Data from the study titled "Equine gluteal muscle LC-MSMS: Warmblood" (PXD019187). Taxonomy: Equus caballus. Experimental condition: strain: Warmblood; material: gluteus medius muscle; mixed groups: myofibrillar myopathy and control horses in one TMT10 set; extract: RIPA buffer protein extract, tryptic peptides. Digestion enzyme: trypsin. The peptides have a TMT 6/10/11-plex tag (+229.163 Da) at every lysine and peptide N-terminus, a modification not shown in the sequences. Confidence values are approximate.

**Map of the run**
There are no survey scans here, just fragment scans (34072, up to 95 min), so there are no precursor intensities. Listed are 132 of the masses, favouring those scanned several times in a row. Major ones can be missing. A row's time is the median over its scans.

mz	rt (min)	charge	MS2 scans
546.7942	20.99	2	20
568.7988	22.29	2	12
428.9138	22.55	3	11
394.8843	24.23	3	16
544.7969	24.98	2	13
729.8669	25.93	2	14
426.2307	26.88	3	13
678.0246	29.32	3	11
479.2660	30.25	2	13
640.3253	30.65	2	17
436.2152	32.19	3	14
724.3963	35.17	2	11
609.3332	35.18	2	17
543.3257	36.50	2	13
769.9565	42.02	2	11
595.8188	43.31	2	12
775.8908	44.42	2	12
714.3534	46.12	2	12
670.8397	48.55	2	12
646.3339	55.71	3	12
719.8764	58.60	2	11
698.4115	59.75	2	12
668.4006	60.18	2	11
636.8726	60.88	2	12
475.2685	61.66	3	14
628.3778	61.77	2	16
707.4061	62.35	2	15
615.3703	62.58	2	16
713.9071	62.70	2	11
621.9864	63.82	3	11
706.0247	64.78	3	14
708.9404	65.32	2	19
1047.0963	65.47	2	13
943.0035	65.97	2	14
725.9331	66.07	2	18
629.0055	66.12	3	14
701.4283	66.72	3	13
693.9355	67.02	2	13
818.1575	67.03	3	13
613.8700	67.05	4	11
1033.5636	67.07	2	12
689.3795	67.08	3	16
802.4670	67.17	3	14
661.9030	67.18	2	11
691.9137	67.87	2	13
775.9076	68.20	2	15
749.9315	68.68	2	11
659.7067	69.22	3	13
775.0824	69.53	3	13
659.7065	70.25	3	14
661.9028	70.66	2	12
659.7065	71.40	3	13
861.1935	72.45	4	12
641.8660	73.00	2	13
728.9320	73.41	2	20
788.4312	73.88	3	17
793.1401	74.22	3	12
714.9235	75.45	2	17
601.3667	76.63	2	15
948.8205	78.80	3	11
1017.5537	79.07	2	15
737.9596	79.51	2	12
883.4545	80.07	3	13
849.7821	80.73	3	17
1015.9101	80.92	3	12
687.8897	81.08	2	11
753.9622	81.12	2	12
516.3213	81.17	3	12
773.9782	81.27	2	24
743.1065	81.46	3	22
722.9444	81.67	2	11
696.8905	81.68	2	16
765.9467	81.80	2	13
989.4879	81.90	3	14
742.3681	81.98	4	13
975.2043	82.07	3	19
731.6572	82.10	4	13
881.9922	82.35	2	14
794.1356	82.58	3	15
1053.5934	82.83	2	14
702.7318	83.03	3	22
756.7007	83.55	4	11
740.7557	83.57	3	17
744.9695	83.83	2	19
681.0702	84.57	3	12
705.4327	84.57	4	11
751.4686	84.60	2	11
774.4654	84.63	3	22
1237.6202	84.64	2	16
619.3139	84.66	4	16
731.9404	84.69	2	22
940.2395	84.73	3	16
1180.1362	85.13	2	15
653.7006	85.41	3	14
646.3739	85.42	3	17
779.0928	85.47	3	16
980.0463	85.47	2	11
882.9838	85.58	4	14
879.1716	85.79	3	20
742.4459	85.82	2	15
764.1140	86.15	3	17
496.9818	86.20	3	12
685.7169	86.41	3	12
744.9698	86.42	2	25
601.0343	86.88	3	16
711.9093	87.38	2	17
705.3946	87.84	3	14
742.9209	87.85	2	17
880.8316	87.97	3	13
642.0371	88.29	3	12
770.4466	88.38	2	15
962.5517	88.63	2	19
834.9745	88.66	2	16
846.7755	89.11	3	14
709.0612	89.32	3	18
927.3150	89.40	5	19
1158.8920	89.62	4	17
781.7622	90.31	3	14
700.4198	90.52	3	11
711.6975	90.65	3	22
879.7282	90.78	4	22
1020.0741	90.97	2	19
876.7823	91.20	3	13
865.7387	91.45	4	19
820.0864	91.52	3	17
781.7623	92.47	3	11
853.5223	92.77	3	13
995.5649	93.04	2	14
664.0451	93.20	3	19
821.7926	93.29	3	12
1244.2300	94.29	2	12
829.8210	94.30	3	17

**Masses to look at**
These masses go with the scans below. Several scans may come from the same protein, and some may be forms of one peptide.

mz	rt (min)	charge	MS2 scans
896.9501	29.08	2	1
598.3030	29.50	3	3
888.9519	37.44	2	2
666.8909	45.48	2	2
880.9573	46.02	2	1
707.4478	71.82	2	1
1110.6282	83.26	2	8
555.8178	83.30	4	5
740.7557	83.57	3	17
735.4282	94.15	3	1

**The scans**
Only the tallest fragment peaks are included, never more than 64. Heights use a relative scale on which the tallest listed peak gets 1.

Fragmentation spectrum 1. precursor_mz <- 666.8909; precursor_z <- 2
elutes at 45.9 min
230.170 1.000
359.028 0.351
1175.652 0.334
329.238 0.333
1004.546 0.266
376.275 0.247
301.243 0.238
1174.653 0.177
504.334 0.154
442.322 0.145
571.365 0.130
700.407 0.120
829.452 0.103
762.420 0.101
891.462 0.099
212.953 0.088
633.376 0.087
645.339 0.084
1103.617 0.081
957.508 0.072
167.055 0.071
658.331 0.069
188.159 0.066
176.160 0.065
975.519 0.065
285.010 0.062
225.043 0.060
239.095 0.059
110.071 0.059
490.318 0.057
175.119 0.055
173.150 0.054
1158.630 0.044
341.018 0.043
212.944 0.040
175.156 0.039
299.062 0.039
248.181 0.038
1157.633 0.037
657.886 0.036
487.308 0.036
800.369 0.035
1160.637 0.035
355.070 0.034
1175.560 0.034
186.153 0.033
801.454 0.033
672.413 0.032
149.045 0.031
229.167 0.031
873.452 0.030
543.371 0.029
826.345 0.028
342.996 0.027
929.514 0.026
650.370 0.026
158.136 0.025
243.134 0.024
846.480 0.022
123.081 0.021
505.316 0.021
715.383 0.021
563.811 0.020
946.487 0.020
Match: VLEEEQK
Certainty: 0.99
Not ruled out: nothing close
Identified fragments:
ion	m/z
tag ion	230.170
b1	329.238
y6	1004.546
y1	376.275
a1	301.243
y2	504.334
b2	442.322
b3	571.365
b4	700.407
b5	829.452
y4	762.420
y5	891.462
y3	633.376
b6	957.508
precursor-H2O²⁺	657.886
y2-NH3	487.308
a5	801.454
a4	672.413
y5-H2O	873.452
a3	543.371
a6	929.514

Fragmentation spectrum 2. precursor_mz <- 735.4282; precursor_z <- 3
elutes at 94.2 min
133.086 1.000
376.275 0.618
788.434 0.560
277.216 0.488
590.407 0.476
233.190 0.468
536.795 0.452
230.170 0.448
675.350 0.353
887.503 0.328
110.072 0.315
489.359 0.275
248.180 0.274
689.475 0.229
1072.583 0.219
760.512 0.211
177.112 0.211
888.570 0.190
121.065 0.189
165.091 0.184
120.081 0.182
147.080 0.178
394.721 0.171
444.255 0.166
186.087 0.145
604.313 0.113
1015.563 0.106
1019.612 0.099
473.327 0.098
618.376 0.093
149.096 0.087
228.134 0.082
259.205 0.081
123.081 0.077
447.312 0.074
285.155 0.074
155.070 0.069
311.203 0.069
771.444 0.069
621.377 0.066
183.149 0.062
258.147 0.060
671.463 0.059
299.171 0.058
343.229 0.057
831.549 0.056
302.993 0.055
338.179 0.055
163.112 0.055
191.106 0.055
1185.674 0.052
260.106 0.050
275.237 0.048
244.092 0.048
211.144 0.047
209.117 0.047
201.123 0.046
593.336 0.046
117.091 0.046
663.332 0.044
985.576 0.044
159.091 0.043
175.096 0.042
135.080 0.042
Match: STGEALVQGLMGAAVTLK
Certainty: 0.99
Not ruled out: nothing close
Identified fragments:
ion	m/z
y1	376.275
b6	788.434
y3	590.407
tag ion	230.170
b5	675.350
b7	887.503
y2	489.359
y4	689.475
b9	1072.583
y5	760.512
y7	888.570
b4	604.313
b8	1015.563
y8	1019.612
internal VQG	285.155
y4-H2O	671.463
internal QGL	299.171
y6	831.549
b10	1185.674
internal MGA	260.106

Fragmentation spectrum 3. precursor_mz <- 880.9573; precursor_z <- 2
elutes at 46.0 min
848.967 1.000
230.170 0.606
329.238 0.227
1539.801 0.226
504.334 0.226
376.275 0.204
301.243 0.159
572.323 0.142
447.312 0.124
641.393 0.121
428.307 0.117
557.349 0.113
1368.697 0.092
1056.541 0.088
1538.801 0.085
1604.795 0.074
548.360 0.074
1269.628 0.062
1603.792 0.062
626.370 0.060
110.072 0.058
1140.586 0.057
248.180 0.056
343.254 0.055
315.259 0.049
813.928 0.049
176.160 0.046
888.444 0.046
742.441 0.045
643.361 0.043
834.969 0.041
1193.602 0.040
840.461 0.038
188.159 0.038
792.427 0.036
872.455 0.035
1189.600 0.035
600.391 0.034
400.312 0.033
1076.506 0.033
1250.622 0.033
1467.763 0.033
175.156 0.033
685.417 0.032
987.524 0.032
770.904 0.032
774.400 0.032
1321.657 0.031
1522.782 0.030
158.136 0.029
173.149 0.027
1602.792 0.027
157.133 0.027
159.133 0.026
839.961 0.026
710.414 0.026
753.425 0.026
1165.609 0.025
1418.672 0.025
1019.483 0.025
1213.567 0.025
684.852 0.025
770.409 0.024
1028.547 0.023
Match: INDAMNMGHTAK
Certainty: 0.99
Not ruled out: nothing close
Identified fragments:
ion	m/z
tag ion	230.170
y1	376.275
b3	572.323
y2	447.312
y3	548.360
imm. H	110.072
b1	343.254
a1	315.259
b6	888.444
y5	742.441
b4	643.361
precursor-NH3²⁺	872.455
y9	1189.600
b8	1076.506
y4	685.417
y7	987.524
b5	774.400
y11	1418.672
b7	1019.483
b9	1213.567

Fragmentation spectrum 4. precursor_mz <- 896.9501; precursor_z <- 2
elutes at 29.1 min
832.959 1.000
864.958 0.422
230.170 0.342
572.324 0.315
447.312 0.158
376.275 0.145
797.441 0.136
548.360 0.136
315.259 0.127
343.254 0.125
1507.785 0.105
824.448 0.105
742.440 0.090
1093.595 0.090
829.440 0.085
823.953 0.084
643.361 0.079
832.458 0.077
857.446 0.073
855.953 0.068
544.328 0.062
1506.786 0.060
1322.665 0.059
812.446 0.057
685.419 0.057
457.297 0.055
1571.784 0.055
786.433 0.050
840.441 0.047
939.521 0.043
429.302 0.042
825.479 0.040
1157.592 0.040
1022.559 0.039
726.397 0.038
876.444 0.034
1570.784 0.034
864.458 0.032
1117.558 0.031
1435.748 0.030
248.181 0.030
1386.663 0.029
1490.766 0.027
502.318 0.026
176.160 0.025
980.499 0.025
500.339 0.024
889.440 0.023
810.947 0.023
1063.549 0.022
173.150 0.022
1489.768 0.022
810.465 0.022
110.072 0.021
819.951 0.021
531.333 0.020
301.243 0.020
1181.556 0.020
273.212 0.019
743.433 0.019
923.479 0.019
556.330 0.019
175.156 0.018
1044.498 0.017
Against scan 3, this peptide measures about 31.99 Da heavier. Shared peaks include scan 3's b1, b3, b4, y1, y2, y3, y4 and y5.
Match: INDAM(+15.99)NM(+15.99)GHTAK
Certainty: 0.99
Not ruled out: nothing close
Identified fragments:
ion	m/z
precursor-CH4SO²⁺	864.958
tag ion	230.170
b3	572.324
y2	447.312
y1	376.275
y3	548.360
a1	315.259
b1	343.254
y5	742.440
b4	643.361
a3	544.328
y4	685.419
b2	457.297
b6-CH4SO	840.441
y7-CH4SO	939.521
a2	429.302
y6-CH4SO	825.479
y9-CH4SO	1157.592
b5-CH4SO	726.397
y11-CH4SO	1386.663
imm. H	110.072
y3-NH3	531.333
b9-CH4SO	1181.556
b8-CH4SO	1044.498

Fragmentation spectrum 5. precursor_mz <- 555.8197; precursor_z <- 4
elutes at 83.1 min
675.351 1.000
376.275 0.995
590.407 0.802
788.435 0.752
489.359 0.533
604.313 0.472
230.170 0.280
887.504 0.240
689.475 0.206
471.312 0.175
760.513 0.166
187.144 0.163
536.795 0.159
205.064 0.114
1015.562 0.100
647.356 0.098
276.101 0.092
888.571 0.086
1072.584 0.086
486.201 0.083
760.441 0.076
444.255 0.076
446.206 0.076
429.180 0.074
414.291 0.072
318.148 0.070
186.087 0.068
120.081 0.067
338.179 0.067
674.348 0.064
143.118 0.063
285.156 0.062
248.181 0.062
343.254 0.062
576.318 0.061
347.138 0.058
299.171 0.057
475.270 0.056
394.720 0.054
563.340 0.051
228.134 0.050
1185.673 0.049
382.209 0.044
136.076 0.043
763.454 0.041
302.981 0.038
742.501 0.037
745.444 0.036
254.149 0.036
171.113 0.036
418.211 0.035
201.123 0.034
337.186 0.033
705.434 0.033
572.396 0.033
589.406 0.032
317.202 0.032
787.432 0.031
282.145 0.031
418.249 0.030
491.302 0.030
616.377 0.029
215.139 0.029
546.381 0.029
Compared with scan 2, the neutral mass is about 15.99 Da heavier. The peaks in common include scan 2's b9, b10, y1, y2, y3, y4, y5 and y7.
Match: STGEALVQGLM(+15.99)GAAVTLK
Certainty: 0.99
Not ruled out: nothing close
Identified fragments:
ion	m/z
b5	675.351
y1	376.275
y3	590.407
b6	788.435
y2	489.359
b4	604.313
tag ion	230.170
b7	887.504
y4	689.475
y5	760.513
internal TL-CO	187.144
internal M(+15.99)G	205.064
b8	1015.562
a5	647.356
internal M(+15.99)GA	276.101
y7	888.571
b9	1072.584
a6	760.441
internal QGLM(+15.99)	446.206
internal GLM(+15.99)	318.148
internal QG	186.087
internal GL-CO	143.118
internal VQG	285.156
a4	576.318
internal M(+15.99)GAA	347.138
internal QGL	299.171
b3	475.270
internal VQ	228.134
b10	1185.673
y5-H2O	742.501
internal GL	171.113
internal VT	201.123
y3-H2O	572.396
b1	317.202
b2	418.249
internal TL	215.139

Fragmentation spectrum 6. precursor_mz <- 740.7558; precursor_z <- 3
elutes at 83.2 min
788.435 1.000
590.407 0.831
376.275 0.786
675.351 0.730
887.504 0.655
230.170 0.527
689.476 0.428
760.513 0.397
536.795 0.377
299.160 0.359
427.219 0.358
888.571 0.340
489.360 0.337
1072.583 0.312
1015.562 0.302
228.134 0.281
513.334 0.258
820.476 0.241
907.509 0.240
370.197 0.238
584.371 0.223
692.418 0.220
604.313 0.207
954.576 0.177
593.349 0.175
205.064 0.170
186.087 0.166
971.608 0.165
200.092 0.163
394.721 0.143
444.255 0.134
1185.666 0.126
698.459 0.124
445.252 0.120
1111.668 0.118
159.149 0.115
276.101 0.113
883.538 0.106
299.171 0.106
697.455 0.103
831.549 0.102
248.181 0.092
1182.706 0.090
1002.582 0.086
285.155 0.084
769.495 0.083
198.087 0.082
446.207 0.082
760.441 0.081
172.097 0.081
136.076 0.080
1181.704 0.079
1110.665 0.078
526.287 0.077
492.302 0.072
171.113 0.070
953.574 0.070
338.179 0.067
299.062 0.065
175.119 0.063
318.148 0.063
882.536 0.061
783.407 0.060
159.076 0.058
Same neutral mass as scan 5, at another charge and at about the same time. The peaks in common include scan 5's b9, b10, y1, y2, y3, y4, y5 and y7.
Match: STGEALVQGLM(+15.99)GAAVTLK
Certainty: 0.99
Not ruled out: nothing close
Identified fragments:
ion	m/z
b6	788.435
y3	590.407
y1	376.275
b5	675.351
b7	887.504
tag ion	230.170
y4	689.476
y5	760.513
y7	888.571
y2	489.360
b9	1072.583
b8	1015.562
internal VQ	228.134
b4	604.313
internal M(+15.99)G	205.064
internal QG	186.087
y8-CH4SO	971.608
b10	1185.666
internal M(+15.99)GA	276.101
internal QGL	299.171
y6	831.549
internal VQG	285.155
internal QGLM(+15.99)	446.207
a6	760.441
internal GL	171.113
internal GLM(+15.99)	318.148
internal TG	159.076

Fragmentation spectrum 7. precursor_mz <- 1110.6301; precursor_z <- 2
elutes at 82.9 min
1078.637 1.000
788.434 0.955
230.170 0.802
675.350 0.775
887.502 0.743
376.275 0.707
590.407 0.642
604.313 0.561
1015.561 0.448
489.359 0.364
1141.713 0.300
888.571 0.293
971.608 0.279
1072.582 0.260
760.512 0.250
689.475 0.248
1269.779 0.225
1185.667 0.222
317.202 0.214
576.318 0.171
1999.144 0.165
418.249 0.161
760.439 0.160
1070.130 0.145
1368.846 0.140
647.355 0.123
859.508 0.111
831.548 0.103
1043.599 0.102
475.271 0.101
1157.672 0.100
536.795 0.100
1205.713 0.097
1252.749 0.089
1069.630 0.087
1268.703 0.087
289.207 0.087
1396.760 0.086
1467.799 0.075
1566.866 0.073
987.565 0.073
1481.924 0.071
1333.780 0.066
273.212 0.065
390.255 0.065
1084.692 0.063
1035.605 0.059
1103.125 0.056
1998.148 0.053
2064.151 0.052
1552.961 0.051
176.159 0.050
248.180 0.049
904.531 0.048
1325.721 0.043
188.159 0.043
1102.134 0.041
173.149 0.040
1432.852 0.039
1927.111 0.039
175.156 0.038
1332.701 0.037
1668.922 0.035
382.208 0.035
Same neutral mass as scan 6, in a different charge state and at about the same time. The peaks in common include scan 6's b10, y1, y2, y3, y4, y5, y6 and y7.
Match: STGEALVQGLM(+15.99)GAAVTLK
Certainty: 0.99
Not ruled out: nothing close
Identified fragments:
ion	m/z
precursor-CH4SO²⁺	1078.637
b6	788.434
tag ion	230.170
b5	675.350
b7	887.502
y1	376.275
y3	590.407
b4	604.313
b8	1015.561
y2	489.359
y10-CH4SO	1141.713
y7	888.571
y8-CH4SO	971.608
b9	1072.582
y5	760.512
y4	689.475
y11-CH4SO	1269.779
b10	1185.667
b1	317.202
a4	576.318
b2	418.249
a6	760.439
y12-CH4SO	1368.846
a5	647.355
a7	859.508
y6	831.548
b3	475.271
a10	1157.672
y10	1205.713
b11-CH4SO	1268.703
a1	289.207
b13-CH4SO	1396.760
b14-CH4SO	1467.799
b15-CH4SO	1566.866
a8	987.565
y13-CH4SO	1481.924
y11	1333.780
a2	390.255
y9-CH4SO	1084.692
y8	1035.605
y14-CH4SO	1552.961
b12-CH4SO	1325.721
b11	1332.701

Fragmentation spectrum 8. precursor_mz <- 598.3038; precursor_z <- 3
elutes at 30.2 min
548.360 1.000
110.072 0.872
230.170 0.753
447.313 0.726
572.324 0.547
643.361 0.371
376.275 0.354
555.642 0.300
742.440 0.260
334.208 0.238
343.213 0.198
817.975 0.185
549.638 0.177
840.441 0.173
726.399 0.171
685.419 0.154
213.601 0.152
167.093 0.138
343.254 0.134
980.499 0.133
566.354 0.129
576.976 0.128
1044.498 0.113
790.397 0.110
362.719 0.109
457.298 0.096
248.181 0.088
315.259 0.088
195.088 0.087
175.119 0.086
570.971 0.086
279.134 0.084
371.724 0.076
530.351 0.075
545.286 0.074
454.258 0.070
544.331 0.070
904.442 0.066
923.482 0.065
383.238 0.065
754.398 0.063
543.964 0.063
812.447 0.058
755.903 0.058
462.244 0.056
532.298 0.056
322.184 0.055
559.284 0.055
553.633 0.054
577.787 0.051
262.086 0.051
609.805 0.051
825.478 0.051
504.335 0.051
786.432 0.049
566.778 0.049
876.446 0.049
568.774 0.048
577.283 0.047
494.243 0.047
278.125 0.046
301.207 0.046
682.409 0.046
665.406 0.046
The same neutral mass as scan 4, in a different charge state. Recurring here: that scan's b2, b3, b4, y1, y2, y3, y4 and y5.
Match: INDAM(+15.99)NM(+15.99)GHTAK
Certainty: 0.99
Not ruled out: nothing close
Identified fragments:
ion	m/z
y3	548.360
imm. H	110.072
tag ion	230.170
y2	447.313
b3	572.324
b4	643.361
y1	376.275
y5	742.440
y4-H2O²⁺	334.208
y4²⁺	343.213
b6-CH4SO	840.441
b5-CH4SO	726.399
y4	685.419
internal GH-CO	167.093
b1	343.254
precursor-CH4SO³⁺	576.976
b8-CH4SO	1044.498
b5	790.397
y5-H2O²⁺	362.719
b2	457.298
a1	315.259
internal GH	195.088
y5²⁺	371.724
y3-H2O	530.351
a3	544.331
b6	904.442
internal M(+15.99)N	262.086
y6-CH4SO	825.478
y8-H2O²⁺	566.778
a6	876.446

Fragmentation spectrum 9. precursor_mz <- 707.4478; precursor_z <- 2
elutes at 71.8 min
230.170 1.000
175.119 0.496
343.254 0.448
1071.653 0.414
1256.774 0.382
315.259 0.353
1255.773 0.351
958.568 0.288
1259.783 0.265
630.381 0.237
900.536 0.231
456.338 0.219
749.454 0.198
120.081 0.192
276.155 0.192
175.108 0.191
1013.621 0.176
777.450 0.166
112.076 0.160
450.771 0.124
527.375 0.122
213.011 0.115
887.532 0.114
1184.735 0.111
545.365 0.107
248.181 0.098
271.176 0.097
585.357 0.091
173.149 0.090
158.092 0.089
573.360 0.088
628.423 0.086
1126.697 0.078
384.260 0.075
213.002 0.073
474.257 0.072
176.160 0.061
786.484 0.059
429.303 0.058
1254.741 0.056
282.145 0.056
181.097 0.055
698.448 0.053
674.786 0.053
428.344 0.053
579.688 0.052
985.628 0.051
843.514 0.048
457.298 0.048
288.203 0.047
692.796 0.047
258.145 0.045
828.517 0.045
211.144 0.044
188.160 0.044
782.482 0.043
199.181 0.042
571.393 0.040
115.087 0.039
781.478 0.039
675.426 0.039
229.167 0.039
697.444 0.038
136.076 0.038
Match: IIATSQGLLIR
Certainty: 0.99
Not ruled out: nothing close
Identified fragments:
ion	m/z
tag ion	230.170
y1	175.119
b1	343.254
y10	1071.653
a1	315.259
y9	958.568
b7	900.536
b2	456.338
b8	1013.621
b3	527.375
y8	887.532
y2-NH3	271.176
y1-NH3	158.092
b4	628.423
b9	1126.697
y3-NH3	384.260
y7	786.484
precursor-H2O²⁺	698.448
a2	428.344
a8	985.628
b6	843.514
y2	288.203
y5	571.393
b5-H2O	697.444

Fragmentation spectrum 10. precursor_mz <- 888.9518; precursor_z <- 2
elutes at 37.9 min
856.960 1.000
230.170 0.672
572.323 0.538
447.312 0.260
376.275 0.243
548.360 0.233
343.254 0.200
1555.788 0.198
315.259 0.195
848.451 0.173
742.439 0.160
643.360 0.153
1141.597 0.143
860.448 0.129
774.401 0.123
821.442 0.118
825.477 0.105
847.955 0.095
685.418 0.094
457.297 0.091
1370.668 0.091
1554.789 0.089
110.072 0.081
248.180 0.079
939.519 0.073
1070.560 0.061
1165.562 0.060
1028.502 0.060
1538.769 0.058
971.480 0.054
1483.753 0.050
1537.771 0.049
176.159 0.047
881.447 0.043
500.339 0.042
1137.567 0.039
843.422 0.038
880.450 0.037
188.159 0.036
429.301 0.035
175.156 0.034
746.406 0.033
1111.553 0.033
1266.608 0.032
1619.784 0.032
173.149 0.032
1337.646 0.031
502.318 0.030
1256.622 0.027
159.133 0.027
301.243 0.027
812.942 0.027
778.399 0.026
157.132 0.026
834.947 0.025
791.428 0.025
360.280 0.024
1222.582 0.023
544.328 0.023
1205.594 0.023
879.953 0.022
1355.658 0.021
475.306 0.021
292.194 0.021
Against scan 4, the neutral mass is about 16.00 Da lighter. The peaks in common include scan 4's b2, b3, b4, y1, y2, y3, y4 and y5.
Match: INDAMNM(+15.99)GHTAK
Certainty: 0.95
Not ruled out: nothing close
Identified fragments:
ion	m/z
precursor-CH4SO²⁺	856.960
tag ion	230.170
b3	572.323
y2	447.312
y1	376.275
y3	548.360
b1	343.254
a1	315.259
y5	742.439
b4	643.360
y9-CH4SO	1141.597
b5	774.401
y6-CH4SO	825.477
y4	685.418
b2	457.297
y11-CH4SO	1370.668
imm. H	110.072
y7-CH4SO	939.519
y8-CH4SO	1070.560
b9-CH4SO	1165.562
b8-CH4SO	1028.502
b7-CH4SO	971.480
precursor-NH3²⁺	880.450
a2	429.301
a5	746.406
b10-CH4SO	1266.608
b11-CH4SO	1337.646
y10-CH4SO	1256.622
a3	544.328
y9	1205.594
precursor-H2O²⁺	879.953

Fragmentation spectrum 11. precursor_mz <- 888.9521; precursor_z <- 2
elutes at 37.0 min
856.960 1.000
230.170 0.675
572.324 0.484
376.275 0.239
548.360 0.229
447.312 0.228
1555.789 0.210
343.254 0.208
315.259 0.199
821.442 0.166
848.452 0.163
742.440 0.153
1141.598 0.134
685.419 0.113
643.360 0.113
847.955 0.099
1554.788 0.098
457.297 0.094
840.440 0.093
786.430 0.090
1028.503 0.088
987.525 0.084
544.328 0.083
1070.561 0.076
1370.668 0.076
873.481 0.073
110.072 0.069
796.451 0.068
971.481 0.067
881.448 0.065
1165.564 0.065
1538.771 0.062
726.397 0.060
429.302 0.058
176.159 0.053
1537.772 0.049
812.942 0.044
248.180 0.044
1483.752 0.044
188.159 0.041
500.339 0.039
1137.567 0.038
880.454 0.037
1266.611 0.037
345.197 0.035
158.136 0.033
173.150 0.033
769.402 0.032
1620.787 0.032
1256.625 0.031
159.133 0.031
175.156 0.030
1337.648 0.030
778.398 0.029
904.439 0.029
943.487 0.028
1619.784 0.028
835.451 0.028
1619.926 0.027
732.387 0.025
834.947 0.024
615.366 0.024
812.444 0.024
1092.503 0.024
The same precursor as scan 10. A modification may sit on another residue here, which would move the fragments between the two sites. Recurring here: that scan's b2, b3, b4, y1, y2, y3, y4 and y5.
Match: INDAM(+15.99)NMGHTAK
Certainty: 0.99
Not ruled out: nothing close
Identified fragments:
ion	m/z
precursor-CH4SO²⁺	856.960
tag ion	230.170
b3	572.324
y1	376.275
y3	548.360
y2	447.312
b1	343.254
a1	315.259
y5	742.440
y9-CH4SO	1141.598
y4	685.419
b4	643.360
b2	457.297
b6-CH4SO	840.440
b8-CH4SO	1028.503
y7	987.525
a3	544.328
y8-CH4SO	1070.561
y11-CH4SO	1370.668
y6	873.481
imm. H	110.072
b7-CH4SO	971.481
b9-CH4SO	1165.564
b5-CH4SO	726.397
a2	429.302
precursor-NH3²⁺	880.454
b10-CH4SO	1266.611
y10-CH4SO	1256.625
b11-CH4SO	1337.648
b6	904.439
a4	615.366
b8	1092.503

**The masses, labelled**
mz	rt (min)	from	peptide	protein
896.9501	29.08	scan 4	INDAM(+15.99)NM(+15.99)GHTAK	COQ9
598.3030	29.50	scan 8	INDAM(+15.99)NM(+15.99)GHTAK	COQ9
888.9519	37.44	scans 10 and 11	INDAM(+15.99)NMGHTAK	COQ9
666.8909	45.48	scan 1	VLEEEQK	COQ9
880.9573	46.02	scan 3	INDAMNMGHTAK	COQ9
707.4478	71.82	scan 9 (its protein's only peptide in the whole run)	IIATSQGLLIR	SEMA3C (rests on one peptide)
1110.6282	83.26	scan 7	STGEALVQGLM(+15.99)GAAVTLK	COQ9
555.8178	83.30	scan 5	STGEALVQGLM(+15.99)GAAVTLK	COQ9
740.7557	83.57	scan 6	STGEALVQGLM(+15.99)GAAVTLK	COQ9
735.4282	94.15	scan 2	STGEALVQGLMGAAVTLK	COQ9

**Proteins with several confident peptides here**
- Scans 1, 2, 3, 4, 5, 6, 7, 8, 10 and 11: 3 peptides of Ubiquinone biosynthesis protein (COQ9, A0A9L0R204). These scans cover residues 148-154, 265-276 and 280-297 of its 306 residues.